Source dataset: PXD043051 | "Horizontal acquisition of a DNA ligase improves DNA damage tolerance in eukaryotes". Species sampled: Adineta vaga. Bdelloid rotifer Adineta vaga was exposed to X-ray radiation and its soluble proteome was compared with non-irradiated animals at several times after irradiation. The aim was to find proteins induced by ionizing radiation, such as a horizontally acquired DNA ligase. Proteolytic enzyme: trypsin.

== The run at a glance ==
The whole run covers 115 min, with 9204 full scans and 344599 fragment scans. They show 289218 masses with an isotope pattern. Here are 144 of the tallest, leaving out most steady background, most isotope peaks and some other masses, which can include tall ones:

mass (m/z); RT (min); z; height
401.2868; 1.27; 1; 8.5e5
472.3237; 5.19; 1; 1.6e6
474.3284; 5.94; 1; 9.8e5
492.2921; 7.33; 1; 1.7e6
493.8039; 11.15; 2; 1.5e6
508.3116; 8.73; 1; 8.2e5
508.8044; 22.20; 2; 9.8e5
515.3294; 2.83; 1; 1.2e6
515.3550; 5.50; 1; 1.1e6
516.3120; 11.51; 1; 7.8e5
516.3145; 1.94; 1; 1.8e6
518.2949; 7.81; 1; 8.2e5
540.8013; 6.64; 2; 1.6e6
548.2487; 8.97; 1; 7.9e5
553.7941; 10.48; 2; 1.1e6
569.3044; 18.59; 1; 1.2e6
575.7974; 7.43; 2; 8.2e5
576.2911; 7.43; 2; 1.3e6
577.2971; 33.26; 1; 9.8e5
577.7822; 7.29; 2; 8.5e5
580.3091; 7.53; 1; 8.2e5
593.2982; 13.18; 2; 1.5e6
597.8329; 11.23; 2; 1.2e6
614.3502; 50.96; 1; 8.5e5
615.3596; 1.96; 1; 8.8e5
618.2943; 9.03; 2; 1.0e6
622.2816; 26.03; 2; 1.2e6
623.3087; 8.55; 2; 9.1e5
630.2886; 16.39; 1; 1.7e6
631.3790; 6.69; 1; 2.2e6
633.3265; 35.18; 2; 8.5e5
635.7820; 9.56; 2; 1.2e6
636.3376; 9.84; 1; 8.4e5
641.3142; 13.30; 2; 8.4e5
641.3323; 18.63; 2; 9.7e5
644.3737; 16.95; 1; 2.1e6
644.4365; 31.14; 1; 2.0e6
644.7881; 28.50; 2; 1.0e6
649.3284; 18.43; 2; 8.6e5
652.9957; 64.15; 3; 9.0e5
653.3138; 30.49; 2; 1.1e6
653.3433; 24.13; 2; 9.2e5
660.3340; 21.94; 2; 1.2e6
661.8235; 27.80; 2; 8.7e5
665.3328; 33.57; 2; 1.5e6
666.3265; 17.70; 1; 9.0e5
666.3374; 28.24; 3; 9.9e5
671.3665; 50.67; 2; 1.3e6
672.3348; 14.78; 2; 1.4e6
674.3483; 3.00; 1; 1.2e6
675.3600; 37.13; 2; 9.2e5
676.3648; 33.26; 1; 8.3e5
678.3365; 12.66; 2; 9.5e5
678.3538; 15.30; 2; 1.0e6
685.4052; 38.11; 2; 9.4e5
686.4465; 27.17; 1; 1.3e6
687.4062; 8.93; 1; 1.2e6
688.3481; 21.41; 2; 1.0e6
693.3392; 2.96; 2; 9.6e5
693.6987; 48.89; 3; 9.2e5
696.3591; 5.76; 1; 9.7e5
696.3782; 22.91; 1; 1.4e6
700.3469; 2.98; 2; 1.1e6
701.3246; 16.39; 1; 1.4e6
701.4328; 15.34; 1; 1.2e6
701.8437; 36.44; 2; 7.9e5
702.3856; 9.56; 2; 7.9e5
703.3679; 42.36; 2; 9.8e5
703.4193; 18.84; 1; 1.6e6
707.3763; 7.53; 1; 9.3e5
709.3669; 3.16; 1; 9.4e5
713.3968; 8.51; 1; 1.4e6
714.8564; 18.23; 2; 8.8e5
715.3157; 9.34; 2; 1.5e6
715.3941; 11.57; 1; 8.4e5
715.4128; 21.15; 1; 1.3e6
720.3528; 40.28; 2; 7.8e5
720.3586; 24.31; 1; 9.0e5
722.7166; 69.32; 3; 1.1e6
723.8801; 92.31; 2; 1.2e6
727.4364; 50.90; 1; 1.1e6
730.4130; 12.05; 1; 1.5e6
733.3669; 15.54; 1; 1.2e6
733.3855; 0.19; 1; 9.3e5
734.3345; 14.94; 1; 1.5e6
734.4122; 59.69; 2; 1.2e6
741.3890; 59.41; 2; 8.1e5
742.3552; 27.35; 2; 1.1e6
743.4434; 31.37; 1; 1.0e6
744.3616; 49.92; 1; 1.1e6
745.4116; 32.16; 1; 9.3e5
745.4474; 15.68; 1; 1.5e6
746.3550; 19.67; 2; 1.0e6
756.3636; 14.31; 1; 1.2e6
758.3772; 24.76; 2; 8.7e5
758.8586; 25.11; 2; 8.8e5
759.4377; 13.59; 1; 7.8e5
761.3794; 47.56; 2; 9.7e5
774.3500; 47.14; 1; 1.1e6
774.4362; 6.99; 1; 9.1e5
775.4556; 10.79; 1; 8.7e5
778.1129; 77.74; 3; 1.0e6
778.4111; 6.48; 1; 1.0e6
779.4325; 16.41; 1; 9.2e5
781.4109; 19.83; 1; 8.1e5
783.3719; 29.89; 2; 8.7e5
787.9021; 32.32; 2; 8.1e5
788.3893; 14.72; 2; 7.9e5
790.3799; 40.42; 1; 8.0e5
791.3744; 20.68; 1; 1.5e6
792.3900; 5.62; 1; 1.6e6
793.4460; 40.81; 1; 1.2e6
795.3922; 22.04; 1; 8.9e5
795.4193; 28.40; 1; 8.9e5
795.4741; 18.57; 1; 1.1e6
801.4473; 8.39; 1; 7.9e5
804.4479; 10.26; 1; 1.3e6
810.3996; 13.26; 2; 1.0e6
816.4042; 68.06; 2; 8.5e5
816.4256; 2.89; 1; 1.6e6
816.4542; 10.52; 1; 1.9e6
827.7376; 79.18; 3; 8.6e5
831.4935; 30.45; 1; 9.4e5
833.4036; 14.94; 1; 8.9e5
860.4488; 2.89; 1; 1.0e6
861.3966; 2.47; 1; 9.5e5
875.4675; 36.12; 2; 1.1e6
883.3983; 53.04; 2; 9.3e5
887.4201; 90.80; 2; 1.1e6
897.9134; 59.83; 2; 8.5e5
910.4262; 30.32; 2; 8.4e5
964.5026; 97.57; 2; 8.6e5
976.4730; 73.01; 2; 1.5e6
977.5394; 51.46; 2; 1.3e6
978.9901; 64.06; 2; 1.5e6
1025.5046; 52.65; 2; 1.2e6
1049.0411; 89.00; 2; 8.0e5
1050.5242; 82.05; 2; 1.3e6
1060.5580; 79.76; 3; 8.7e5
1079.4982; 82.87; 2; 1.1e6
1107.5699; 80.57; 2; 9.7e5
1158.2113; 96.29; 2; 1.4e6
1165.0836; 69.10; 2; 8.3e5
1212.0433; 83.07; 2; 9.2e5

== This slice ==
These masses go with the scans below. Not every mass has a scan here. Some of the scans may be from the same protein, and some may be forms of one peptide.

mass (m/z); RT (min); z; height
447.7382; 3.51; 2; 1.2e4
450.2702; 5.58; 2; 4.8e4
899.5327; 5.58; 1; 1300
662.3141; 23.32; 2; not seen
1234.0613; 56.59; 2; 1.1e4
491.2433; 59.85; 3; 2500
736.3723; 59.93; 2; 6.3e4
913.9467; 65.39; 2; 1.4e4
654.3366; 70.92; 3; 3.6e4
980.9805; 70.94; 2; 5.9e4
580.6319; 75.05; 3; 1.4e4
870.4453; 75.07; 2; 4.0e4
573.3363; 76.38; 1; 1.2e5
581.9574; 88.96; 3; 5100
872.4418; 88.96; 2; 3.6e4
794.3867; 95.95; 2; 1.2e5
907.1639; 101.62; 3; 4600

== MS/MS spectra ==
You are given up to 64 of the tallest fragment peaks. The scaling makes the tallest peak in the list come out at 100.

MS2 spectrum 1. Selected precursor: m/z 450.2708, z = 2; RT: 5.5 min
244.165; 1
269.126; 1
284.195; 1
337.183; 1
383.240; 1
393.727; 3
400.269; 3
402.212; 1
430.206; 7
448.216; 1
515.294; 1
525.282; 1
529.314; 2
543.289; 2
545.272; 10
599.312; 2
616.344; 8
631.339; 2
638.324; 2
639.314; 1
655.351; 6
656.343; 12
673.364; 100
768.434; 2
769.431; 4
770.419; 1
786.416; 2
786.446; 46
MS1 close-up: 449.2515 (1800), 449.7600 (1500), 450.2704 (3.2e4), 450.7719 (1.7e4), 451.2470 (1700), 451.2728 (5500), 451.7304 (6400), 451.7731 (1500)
Possible peptides:
  ILGSERPK	0.99
Interpreted peaks:
  673.364 y6
  786.446 y7
  656.343 y6-17
  616.344 y5
  430.206 GSER internal
  655.351 y6-18
  769.431 y7-17
  400.269 y3
  393.727 y7^2
  529.314 y4
  768.434 y7-18
  599.312 y5-17
  383.240 y3-17
  244.165 y2
  284.195 b3
  337.183 y6^2

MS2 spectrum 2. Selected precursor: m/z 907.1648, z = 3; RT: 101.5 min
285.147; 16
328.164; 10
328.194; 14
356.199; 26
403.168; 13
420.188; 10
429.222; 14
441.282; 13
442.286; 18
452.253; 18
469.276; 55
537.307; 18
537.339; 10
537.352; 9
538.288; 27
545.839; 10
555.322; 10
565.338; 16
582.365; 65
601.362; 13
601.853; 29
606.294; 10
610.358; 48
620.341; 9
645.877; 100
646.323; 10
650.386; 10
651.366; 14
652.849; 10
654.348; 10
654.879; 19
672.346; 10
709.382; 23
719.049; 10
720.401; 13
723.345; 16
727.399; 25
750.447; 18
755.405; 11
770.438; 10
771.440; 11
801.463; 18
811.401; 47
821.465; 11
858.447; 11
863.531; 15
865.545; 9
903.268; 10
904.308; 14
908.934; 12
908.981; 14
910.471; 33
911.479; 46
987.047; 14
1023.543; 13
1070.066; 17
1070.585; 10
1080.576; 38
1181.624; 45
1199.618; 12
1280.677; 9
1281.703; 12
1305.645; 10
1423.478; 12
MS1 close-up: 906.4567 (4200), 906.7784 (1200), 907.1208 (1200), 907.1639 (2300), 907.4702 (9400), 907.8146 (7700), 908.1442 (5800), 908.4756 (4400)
Possible peptides:
  IAGNIIPAIATTTAMVTGLVC(+57.02)LEVYK	0.99
Interpreted peaks:
  582.365 b6
  469.276 b5
  811.401 y6
  1181.624 y10
  1080.576 y9
  910.471 y7
  538.288 y4
  356.199 b4
  750.447 b8
  452.253 b5-17
  565.338 b6-17
  863.531 b9
  651.366 y5
  441.282 a5
  1023.543 y8
  1280.677 y11

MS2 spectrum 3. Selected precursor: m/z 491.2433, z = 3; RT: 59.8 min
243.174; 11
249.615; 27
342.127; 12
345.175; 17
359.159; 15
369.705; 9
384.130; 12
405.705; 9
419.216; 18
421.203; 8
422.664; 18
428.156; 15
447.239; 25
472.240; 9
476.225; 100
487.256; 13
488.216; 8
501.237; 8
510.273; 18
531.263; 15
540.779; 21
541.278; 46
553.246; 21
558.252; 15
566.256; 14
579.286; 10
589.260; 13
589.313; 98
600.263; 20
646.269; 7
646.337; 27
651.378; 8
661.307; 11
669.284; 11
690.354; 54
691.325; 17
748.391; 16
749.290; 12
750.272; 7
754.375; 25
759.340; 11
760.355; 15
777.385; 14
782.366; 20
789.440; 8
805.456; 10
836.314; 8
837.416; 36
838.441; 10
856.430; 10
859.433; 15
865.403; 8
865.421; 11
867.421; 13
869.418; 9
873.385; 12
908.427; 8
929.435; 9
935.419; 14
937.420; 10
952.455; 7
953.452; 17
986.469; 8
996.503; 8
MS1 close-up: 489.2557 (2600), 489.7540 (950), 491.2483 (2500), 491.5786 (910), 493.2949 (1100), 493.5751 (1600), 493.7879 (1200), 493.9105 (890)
Possible peptides:
  YLDKDFTLWDR	0.99
Interpreted peaks:
  476.225 y3
  589.313 y4
  690.354 y5
  837.416 y6
  754.375 a6
  540.779 y8^2
  782.366 b6
  419.216 y6^2
  935.419 y7-17
  472.240 LDKD internal
  996.503 b8
  865.403 b7-18
  952.455 y7

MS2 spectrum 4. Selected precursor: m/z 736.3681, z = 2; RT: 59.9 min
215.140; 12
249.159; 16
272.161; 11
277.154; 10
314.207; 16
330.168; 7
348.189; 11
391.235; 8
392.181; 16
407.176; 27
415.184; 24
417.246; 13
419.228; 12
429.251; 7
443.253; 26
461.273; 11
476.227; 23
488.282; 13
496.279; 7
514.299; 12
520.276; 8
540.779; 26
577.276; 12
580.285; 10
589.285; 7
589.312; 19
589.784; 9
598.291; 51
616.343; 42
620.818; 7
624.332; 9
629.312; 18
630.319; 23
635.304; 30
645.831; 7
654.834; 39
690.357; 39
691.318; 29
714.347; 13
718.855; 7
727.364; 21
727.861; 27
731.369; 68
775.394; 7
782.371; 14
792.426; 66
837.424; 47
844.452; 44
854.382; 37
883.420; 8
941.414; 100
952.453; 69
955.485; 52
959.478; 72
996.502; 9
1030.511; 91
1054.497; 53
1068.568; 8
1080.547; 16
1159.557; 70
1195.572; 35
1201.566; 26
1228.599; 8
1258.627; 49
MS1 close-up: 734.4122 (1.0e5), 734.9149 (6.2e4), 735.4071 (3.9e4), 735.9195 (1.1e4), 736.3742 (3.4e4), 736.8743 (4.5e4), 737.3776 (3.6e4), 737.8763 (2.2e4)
Same neutral mass as scan 3, at another charge and at about the same time. Shared peaks include scan 3's b6, b8, y3, y4, y5, y6, y7 and y8^2.
Possible peptides:
  YLDKDFTLWDR	0.99
Interpreted peaks:
  952.453 y7
  598.291 y9^2
  837.424 y6
  690.357 y5
  654.834 y10^2
  1195.572 y9
  635.304 b5
  727.861 prec-18^2 iso1
  540.779 y8^2
  476.227 y3
  727.364 prec-18^2
  589.312 y4
  1080.547 y8
  249.159 a2
  392.181 b3
  782.371 b6
  277.154 b2
  589.784 y9-17^2
  996.502 b8
  883.420 b7
  520.276 b4
  645.831 y10-18^2
  589.285 y9-18^2
Probable co-eluting peptide: ASIFLSYNEC(+57.02)LR (2+, m/z 736.87): b3 272.161, b4 419.228, y4 577.276, y5 691.318, y6 854.382, y7 941.414, y8 1054.497, y9 1201.566

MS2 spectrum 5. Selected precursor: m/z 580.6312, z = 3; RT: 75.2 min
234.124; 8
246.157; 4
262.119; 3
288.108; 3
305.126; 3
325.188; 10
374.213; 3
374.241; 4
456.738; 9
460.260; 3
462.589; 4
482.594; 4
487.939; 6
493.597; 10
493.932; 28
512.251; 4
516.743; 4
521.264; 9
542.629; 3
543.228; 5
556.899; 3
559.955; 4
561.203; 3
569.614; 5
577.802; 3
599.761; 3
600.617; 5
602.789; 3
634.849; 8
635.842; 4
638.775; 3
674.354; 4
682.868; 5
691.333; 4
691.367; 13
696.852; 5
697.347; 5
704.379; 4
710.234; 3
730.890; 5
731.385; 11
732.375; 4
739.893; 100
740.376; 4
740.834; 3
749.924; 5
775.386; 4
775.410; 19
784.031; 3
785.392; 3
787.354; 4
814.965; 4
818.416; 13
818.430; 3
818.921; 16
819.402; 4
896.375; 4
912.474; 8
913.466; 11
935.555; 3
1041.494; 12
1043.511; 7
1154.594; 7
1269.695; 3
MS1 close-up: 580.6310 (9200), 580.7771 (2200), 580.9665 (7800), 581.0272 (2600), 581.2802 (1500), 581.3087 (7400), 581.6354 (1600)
Possible peptides:
  NFPNLIEHTIEWAR	0.99
Interpreted peaks:
  739.893 y12^2
  775.410 y6
  691.367 y11^2
  731.385 y12-17^2
  325.188 PNL internal
  493.597 y12^3
  521.264 y8^2
  456.738 y7^2
  234.124 a2
  912.474 y7
  1154.594 y9
  730.890 y12-18^2
  674.354 y5
  512.251 y8-18^2
  246.157 y2
  577.802 y9^2
  262.119 b2

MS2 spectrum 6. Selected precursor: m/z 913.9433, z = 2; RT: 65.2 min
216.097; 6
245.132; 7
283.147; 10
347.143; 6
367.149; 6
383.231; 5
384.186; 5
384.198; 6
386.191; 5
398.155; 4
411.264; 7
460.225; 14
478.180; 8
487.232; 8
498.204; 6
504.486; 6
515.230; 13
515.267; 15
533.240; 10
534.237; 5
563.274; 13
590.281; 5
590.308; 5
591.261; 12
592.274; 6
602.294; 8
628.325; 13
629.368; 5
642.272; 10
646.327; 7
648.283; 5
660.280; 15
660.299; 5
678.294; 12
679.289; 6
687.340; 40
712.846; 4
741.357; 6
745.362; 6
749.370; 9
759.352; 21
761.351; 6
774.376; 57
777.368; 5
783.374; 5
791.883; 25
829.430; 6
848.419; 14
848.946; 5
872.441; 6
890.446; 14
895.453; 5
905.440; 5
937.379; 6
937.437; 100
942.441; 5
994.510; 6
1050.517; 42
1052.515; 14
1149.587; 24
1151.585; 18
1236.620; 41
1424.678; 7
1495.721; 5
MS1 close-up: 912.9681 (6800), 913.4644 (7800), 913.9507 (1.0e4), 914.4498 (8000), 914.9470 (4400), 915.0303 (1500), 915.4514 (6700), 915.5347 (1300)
Possible peptides:
  MISAGMSVIYSPHFMR	0.99
Interpreted peaks:
  937.437 y7
  774.376 y6
  1050.517 y8
  1236.620 y10
  687.340 y5
  791.883 y14^2
  1149.587 y9
  759.352 b8-18
  660.280 b7-18
  848.419 y15^2
  460.225 b5
  890.446 b9
  678.294 b7
  591.261 b6
  749.370 a8
  1424.678 y12
  245.132 b2
  216.097 SAG internal
  872.441 b9-18
  590.281 y4
  1495.721 y13
  905.440 prec-17^2
  783.374 y14-17^2
  777.368 b8
  712.846 y12^2

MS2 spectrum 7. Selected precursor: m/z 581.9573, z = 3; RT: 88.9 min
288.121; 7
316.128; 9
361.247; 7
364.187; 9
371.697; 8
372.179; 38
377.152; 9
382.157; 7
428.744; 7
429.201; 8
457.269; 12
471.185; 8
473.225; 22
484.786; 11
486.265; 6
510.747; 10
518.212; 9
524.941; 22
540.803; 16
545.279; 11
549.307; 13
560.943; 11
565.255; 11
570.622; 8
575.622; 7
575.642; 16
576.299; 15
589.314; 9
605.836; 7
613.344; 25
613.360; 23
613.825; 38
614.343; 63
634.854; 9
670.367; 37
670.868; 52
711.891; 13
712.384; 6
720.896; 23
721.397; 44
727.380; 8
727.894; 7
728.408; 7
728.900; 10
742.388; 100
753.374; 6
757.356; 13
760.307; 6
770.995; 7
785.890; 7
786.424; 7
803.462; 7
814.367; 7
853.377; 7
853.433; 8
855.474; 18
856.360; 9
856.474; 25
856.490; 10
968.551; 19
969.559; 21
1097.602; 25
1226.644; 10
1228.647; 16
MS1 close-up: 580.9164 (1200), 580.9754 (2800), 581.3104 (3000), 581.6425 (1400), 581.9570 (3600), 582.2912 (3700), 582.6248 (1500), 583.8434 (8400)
Possible peptides:
  GDMTLEELIEYFKR	0.99
Interpreted peaks:
  742.388 y5
  670.868 y10^2 iso1
  372.179 LEE internal
  613.825 y9^2
  670.367 y10^2
  613.344 y4
  1097.602 y8
  720.896 y11^2
  473.225 TLEE internal
  969.559 y7 iso1
  968.551 y7
  855.474 y6
  711.891 y11-18^2
  549.307 y8^2
  484.786 y7^2
  1226.644 y9
  371.697 y5^2
  786.424 y12^2
  712.384 y11-17^2

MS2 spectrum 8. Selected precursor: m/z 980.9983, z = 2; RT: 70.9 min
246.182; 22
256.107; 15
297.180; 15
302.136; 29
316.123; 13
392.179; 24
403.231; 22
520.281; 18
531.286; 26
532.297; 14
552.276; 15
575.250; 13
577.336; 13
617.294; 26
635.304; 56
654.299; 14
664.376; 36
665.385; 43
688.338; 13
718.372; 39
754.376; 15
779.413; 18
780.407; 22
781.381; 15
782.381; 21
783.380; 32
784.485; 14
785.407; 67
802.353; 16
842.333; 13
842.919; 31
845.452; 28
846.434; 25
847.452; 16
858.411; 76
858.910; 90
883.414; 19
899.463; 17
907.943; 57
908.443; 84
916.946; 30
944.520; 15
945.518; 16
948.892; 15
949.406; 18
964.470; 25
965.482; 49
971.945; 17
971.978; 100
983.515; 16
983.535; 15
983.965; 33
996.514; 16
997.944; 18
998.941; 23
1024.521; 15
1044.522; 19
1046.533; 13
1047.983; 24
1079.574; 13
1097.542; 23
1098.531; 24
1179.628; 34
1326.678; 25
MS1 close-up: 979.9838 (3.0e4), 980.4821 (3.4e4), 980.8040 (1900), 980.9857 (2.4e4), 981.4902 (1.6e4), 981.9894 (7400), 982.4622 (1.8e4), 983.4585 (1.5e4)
Relative to scan 4, this peptide measures about 489.26 Da heavier. The peaks in common include scan 4's b3, b4, b5, b6, b7 and b8. Shifted by that mass, divided by the ion's charge: that scan's y3 to 965.482 (y7 here), y5 to 1179.628 (y9 here), y6 to 1326.678 (y10 here), y8^2 to 785.407 (y12^2 here), y9^2 to 842.919 (y13^2 here).
Possible peptides:
  YLDKDFTLWDRFDVK	0.99
Interpreted peaks:
  971.978 prec-18^2
  858.910 b13^2 iso1
  908.443 b14^2 iso1
  858.411 b13^2
  785.407 y12^2
  907.943 b14^2
  635.304 b5
  965.482 y7
  664.376 y5
  1179.628 y9
  842.919 y13^2
  617.294 b5-18
  1326.678 y10
  392.179 b3
  246.182 y2
  782.381 b6
  883.414 b7
  520.281 b4
  779.413 y6
  899.463 y14^2
  996.514 b8
  754.376 a6

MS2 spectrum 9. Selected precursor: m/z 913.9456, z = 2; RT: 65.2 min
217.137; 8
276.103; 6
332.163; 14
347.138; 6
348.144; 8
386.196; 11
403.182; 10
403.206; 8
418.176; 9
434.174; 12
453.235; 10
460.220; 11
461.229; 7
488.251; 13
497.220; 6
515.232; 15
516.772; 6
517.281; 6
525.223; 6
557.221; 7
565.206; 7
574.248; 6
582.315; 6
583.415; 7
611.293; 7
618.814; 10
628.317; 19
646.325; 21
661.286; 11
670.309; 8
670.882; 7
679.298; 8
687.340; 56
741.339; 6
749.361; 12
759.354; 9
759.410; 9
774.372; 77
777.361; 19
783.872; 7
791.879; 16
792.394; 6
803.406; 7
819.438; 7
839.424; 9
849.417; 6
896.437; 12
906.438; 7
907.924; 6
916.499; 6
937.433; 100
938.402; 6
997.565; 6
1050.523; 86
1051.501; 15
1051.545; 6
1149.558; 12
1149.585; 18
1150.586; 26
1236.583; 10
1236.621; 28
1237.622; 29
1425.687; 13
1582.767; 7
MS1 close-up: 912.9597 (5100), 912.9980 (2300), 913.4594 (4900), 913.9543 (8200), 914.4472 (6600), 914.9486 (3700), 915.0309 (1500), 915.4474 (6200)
Same precursor as scan 6 and at about the same time. Recurring here: scan 6's b8, y5, y6, y7, y8, y9, y10 and y14^2.
Possible peptides:
  MISAGMSVIYSPHFMR	0.99
Interpreted peaks:
  937.433 y7
  1050.523 y8
  774.372 y6
  687.340 y5
  1237.622 y10 iso1
  1236.621 y10
  1150.586 y9 iso1
  777.361 b8
  1149.585 y9
  791.879 y14^2
  332.163 b3
  460.220 b5
  618.814 y10^2
  453.235 y3
  839.424 y15-18^2
  759.354 b8-18
  670.309 y5-17
  217.137 a2
  403.206 b4
  1582.767 y14
  276.103 GMS internal
  347.138 SAGM internal

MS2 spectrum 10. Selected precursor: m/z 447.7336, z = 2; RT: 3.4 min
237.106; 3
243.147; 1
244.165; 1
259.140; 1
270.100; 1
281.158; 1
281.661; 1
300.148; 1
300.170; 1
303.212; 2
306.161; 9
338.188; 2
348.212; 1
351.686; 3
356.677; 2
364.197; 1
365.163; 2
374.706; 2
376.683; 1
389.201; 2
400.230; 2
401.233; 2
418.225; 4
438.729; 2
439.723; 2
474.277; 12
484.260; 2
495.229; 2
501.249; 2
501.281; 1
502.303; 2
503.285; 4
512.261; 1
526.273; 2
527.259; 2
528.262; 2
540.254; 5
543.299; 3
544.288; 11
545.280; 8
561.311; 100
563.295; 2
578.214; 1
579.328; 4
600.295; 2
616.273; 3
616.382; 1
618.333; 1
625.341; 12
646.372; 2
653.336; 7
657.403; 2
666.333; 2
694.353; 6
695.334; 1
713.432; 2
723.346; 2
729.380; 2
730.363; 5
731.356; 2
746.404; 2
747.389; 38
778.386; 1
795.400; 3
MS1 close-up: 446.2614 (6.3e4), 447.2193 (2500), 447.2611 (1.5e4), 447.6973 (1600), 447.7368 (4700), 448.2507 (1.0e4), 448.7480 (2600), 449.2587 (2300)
Possible peptides:
  FWSGNKR	0.70
Interpreted peaks:
  561.311 y5
  747.389 y6
  474.277 y4
  544.288 y5-17
  306.161 a2
  730.363 y6-17
  543.299 y5-18
  729.380 y6-18
  303.212 y2
  400.230 y3-17
  438.729 prec-18^2
  243.147 NK internal
  281.158 y5^2

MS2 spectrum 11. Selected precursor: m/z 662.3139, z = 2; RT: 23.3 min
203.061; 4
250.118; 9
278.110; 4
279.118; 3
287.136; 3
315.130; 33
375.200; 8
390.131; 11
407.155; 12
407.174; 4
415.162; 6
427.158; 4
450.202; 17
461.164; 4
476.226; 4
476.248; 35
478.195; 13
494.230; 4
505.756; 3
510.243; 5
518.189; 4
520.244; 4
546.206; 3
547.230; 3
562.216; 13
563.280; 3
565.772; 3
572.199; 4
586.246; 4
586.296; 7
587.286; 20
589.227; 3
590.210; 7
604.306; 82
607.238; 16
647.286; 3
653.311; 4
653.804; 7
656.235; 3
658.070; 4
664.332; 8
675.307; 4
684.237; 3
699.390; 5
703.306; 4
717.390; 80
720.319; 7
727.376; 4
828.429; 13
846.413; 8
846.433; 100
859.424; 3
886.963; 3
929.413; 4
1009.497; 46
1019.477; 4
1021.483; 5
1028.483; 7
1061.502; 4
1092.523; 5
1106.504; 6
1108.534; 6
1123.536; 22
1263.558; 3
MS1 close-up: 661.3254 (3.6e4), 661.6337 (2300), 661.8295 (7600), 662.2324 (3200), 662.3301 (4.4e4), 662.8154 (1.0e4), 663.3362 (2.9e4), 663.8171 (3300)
Possible peptides: unidentified

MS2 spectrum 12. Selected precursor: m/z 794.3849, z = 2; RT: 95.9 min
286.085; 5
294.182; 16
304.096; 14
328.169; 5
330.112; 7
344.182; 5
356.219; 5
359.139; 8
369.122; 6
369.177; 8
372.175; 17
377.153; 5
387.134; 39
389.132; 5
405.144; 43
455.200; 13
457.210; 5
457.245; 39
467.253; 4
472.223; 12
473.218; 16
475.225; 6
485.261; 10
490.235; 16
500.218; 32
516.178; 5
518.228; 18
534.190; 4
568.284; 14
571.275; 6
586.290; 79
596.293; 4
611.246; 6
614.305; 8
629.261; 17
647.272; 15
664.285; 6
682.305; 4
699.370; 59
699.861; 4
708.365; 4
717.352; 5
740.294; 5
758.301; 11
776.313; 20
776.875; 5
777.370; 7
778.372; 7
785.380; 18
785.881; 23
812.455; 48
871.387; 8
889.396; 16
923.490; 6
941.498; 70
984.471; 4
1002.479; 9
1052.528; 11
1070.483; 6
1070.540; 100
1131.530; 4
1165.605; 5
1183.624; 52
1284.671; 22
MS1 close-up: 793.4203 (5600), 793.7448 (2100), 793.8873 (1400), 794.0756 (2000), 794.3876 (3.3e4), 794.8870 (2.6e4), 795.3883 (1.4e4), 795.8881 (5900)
Against scan 7, this peptide measures about 156.09 Da lighter. Moved by the same mass: scan 7's y4 to 457.245 (y3 here), y5 to 586.290 (y4 here), y6 to 699.370 (y5 here), y7 to 812.455 (y6 here), y8 to 941.498 (y7 here).
Possible peptides:
  GDMTLEELIEYFK	0.99
Interpreted peaks:
  1070.540 y8
  586.290 y4
  941.498 y7
  699.370 y5
  1183.624 y9
  812.455 y6
  405.144 b4
  457.245 y3
  387.134 b4-18
  500.218 b5-18
  785.881 prec-18^2 iso1
  1284.671 y10
  776.313 b7
  785.380 prec-18^2
  518.228 b5
  629.261 b6-18
  372.175 LEE internal
  490.235 a5
  889.396 b8
  294.182 y2
  647.272 b6
  304.096 b3
  1052.528 y8-18
  758.301 b7-18
  485.261 LEEL internal
  1002.479 b9
  871.387 b8-18
  923.490 y7-18
  475.225 MTLE internal
  344.182 TLE internal
  356.219 ELI internal
  286.085 b3-18
  1165.605 y9-18
  1131.530 b10
  984.471 b9-18
  708.365 y11^2

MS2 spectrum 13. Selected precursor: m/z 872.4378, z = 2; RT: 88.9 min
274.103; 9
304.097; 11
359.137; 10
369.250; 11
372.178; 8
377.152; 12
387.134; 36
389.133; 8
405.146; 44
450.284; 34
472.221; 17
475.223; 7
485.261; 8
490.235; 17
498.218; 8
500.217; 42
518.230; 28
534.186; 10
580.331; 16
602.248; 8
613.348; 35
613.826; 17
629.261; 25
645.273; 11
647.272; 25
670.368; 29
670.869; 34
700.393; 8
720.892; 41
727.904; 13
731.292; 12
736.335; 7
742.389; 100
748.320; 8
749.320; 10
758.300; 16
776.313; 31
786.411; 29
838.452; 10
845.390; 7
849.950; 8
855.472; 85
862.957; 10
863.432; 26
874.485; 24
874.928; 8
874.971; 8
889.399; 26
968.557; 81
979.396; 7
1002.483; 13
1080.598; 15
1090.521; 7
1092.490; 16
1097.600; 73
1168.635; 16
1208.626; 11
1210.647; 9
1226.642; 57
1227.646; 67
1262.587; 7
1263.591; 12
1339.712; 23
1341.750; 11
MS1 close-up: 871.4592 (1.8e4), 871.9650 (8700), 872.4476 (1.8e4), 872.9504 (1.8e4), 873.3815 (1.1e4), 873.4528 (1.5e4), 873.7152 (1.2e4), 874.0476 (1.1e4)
The same neutral mass as scan 7, at another charge and at about the same time. Shared peaks include that scan's y6, y7, y8, y9, y9^2, y10^2, y11^2 and y12^2.
Possible peptides:
  GDMTLEELIEYFKR	0.99
Interpreted peaks:
  742.389 y5
  855.472 y6
  968.557 y7
  1097.600 y8
  1227.646 y9 iso1
  1226.642 y9
  405.146 b4
  500.217 b5-18
  720.892 y11^2
  387.134 b4-18
  613.348 y4
  670.869 y10^2 iso1
  450.284 y3
  776.313 b7
  670.368 y10^2
  786.411 y12^2
  518.230 b5
  889.399 b8
  863.432 prec-18^2
  647.272 b6
  629.261 b6-18
  613.826 y9^2
  490.235 a5
  758.300 b7-18
  1002.483 b9
  377.152 a4
  1208.626 y9-18
  304.097 b3
  838.452 y6-17
  748.320 a7
  372.178 LEE internal
  485.261 LEEL internal
  475.223 MTLE internal
Probable co-eluting peptide: IVGVLGLIDEGETDWK (2+, m/z 872.47): b4 369.250, y8 979.396, y9 1092.490, y11 1262.587

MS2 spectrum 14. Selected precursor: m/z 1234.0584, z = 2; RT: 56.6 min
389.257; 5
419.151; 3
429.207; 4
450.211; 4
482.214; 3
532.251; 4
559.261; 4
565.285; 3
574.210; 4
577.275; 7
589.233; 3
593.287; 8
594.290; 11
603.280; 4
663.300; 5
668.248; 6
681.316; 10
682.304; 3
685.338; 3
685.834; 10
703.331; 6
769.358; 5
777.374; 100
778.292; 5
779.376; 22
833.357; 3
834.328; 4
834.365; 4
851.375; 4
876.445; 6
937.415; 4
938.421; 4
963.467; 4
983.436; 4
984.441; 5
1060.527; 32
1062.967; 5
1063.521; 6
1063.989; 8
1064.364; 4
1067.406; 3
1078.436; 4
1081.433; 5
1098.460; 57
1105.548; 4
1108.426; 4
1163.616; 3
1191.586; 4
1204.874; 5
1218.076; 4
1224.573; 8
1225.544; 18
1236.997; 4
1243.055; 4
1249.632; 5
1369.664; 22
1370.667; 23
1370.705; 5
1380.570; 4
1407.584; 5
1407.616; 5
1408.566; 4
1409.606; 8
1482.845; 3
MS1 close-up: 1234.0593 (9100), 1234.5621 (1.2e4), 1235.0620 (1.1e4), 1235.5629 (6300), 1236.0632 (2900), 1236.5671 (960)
Possible peptides:
  LTESYSSTNDPPDPSVPMC(+57.02)TLR	0.90
Interpreted peaks:
  777.374 y6
  1098.460 b10
  1060.527 y9
  1370.667 y12 iso1
  1369.664 y12
  1225.544 prec-17^2
  681.316 b6
  876.445 y7
  1081.433 b10-17
  663.300 b6-18
  389.257 y3
  1407.584 b13
  532.251 y4-17
  937.415 y17^2
  963.467 y8
  983.436 b9
  851.375 b8-18
  685.338 y12^2

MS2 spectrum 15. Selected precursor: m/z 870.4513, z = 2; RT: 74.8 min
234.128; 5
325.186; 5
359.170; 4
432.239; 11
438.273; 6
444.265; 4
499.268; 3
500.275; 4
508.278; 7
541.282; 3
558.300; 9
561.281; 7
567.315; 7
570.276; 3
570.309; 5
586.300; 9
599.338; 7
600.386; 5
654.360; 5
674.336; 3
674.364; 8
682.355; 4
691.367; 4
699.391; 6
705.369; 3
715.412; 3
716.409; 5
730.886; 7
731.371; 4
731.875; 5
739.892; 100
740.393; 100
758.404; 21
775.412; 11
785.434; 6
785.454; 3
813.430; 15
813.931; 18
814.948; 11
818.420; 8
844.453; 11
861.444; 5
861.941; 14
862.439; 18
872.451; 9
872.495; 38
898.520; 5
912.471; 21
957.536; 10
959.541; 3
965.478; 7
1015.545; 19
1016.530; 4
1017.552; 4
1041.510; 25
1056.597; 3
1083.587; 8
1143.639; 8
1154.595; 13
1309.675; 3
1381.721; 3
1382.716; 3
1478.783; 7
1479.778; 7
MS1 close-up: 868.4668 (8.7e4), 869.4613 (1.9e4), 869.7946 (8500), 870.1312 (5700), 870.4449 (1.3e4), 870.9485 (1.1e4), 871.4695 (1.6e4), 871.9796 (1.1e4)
Same neutral mass as scan 5, in a different charge state and at about the same time. Recurring here: that scan's y5, y6, y7, y9, y11^2 and y12^2.
Possible peptides:
  NFPNLIEHTIEWAR	0.99
Interpreted peaks:
  740.393 y12^2 iso1
  739.892 y12^2
  1041.510 y8
  912.471 y7
  862.439 prec-17^2 iso1
  813.931 y13^2 iso1
  813.430 y13^2
  861.941 prec-17^2
  1154.595 y9
  775.412 y6
  432.239 y3
  586.300 b5
  674.364 y5
  730.886 y12-18^2
  561.281 y4
  567.315 PNLIE internal
  1479.778 y12 iso1
  965.478 b8
  1478.783 y12
  438.273 PNLI internal
  699.391 b6
  325.186 PNL internal
  731.875 y12-17^2 iso1
  861.444 prec-18^2
  234.128 a2
  359.170 b3
  691.367 y11^2
  731.371 y12-17^2
  682.355 b6-17
  1382.716 y11 iso1
  1381.721 y11

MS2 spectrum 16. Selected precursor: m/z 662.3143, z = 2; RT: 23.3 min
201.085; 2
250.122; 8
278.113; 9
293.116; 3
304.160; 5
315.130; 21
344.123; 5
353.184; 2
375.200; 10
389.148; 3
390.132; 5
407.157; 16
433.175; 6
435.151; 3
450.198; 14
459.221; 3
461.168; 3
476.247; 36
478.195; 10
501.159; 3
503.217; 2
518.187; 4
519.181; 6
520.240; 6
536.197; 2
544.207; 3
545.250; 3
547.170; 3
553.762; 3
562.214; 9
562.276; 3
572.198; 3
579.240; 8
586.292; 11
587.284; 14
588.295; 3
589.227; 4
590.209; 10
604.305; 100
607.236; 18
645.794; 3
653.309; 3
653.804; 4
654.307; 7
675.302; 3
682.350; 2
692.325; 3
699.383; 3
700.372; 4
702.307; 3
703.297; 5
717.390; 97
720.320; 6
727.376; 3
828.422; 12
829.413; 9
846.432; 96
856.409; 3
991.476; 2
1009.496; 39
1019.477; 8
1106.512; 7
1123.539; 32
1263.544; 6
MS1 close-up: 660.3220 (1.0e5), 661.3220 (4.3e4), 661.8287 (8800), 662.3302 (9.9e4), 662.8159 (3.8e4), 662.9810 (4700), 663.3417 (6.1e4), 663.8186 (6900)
Possible peptides: none found

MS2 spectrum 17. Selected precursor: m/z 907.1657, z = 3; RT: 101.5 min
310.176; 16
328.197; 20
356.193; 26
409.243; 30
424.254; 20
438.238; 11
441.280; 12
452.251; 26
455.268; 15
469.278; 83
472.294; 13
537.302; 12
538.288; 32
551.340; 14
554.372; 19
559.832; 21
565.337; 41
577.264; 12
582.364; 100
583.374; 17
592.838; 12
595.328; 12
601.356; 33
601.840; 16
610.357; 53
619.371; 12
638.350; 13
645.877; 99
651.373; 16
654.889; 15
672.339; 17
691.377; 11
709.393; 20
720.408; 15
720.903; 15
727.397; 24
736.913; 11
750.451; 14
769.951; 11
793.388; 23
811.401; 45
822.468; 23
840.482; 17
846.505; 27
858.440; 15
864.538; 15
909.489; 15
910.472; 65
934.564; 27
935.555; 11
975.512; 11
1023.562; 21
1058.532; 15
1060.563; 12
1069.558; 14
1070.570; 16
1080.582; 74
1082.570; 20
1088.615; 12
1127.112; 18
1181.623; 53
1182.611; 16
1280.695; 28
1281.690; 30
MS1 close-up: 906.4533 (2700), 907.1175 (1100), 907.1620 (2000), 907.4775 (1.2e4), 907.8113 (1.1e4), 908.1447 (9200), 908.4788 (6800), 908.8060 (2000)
Same precursor as scan 2 and at about the same time. Shared peaks include that scan's y4, y5, y6, y7, y8, y9, y10 and y11.
Possible peptides:
  IAGNIIPAIATTTAMVTGLVC(+57.02)LEVYK	0.99
Interpreted peaks:
  582.364 b6
  469.278 b5
  1080.582 y9
  910.472 y7
  1181.623 y10
  811.401 y6
  565.337 b6-17
  538.288 y4
  409.243 y3
  1281.690 y11 iso1
  1280.695 y11
  934.564 b10
  846.505 b9-17
  452.251 b5-17
  356.193 b4
  793.388 y6-18
  1023.562 y8
  328.197 a4
  651.373 y5
  310.176 y2
  750.451 b8
  1069.558 y20^2
  1060.563 y20-18^2
  441.280 a5

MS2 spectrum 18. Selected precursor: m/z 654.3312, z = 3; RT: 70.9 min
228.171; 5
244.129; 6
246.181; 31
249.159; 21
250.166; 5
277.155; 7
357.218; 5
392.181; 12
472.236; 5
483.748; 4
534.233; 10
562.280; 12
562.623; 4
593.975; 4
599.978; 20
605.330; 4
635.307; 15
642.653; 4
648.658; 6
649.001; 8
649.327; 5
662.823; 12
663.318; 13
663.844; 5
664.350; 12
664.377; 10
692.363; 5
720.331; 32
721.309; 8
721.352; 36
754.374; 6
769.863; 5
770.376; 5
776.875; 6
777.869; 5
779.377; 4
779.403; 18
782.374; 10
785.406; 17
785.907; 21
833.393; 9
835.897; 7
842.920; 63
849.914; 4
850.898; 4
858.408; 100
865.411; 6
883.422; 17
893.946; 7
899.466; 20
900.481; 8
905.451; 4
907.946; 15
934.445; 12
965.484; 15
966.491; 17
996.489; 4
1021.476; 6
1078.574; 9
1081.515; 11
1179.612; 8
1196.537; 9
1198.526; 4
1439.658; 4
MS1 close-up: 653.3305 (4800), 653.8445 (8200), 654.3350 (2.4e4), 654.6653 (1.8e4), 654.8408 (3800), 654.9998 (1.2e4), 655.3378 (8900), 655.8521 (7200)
The same neutral mass as scan 8, at another charge and at about the same time. Shared peaks include scan 8's y2, y5, y6, y7, y9, y12^2, y13^2 and y14^2.
Possible peptides:
  YLDKDFTLWDRFDVK	0.99
Interpreted peaks:
  858.408 b13^2
  842.920 y13^2
  721.352 y11^2
  246.181 y2
  785.907 y12^2 iso1
  249.159 a2
  599.978 y14^3
  899.466 y14^2
  779.403 y6
  785.406 y12^2
  966.491 y7 iso1
  883.422 b7
  635.307 b5
  907.946 b14^2
  965.484 y7
  392.181 b3
  562.280 y13^3
  782.374 b6
  534.233 DRFD internal
  664.377 y5
  1078.574 y8
  1179.612 y9
  277.155 b2
  648.658 prec-17^3
  244.129 DK internal
  754.374 a6
  865.411 b7-18
  663.844 y10^2
  228.171 y2-18

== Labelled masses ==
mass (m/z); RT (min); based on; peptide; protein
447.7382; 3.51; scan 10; FWSGNKR (uncertain); E1 ubiquitin-activating enzyme (A0A815BJM5), if the peptide is right
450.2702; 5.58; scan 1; ILGSERPK; E1 ubiquitin-activating enzyme (A0A815BJM5)
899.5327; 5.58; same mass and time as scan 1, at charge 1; ILGSERPK; E1 ubiquitin-activating enzyme (A0A815BJM5)
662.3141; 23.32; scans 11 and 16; unknown; -
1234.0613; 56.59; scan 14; LTESYSSTNDPPDPSVPMC(+57.02)TLR; E1 ubiquitin-activating enzyme (A0A815BJM5)
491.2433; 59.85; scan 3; YLDKDFTLWDR; E1 ubiquitin-activating enzyme (A0A815BJM5)
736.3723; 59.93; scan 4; YLDKDFTLWDR; E1 ubiquitin-activating enzyme (A0A815BJM5)
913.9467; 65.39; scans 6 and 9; MISAGMSVIYSPHFMR; E1 ubiquitin-activating enzyme (A0A815BJM5)
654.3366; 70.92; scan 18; YLDKDFTLWDRFDVK; E1 ubiquitin-activating enzyme (A0A815BJM5)
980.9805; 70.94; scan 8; YLDKDFTLWDRFDVK; E1 ubiquitin-activating enzyme (A0A815BJM5)
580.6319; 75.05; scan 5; NFPNLIEHTIEWAR; E1 ubiquitin-activating enzyme (A0A815BJM5)
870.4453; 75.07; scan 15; NFPNLIEHTIEWAR; E1 ubiquitin-activating enzyme (A0A815BJM5)
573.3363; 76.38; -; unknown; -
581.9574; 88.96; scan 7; GDMTLEELIEYFKR; E1 ubiquitin-activating enzyme (A0A815BJM5)
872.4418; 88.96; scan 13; GDMTLEELIEYFKR; E1 ubiquitin-activating enzyme (A0A815BJM5)
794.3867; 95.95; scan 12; GDMTLEELIEYFK; E1 ubiquitin-activating enzyme (A0A815BJM5)
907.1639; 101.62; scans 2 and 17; IAGNIIPAIATTTAMVTGLVC(+57.02)LEVYK; E1 ubiquitin-activating enzyme (A0A815BJM5)

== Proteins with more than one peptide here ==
- Scans 1, 2, 3, 4, 5, 6, 7, 8, 9, 12, 13, 14, 15, 17 and 18: 9 peptides of E1 ubiquitin-activating enzyme (EDS130_LOCUS28895, A0A815BJM5, Adineta ricciae). These scans cover residues 705-740, 787-794, 992-1017, 1053-1081 and 1089-1104 of its 1806 residues. Scan 10 may belong here too.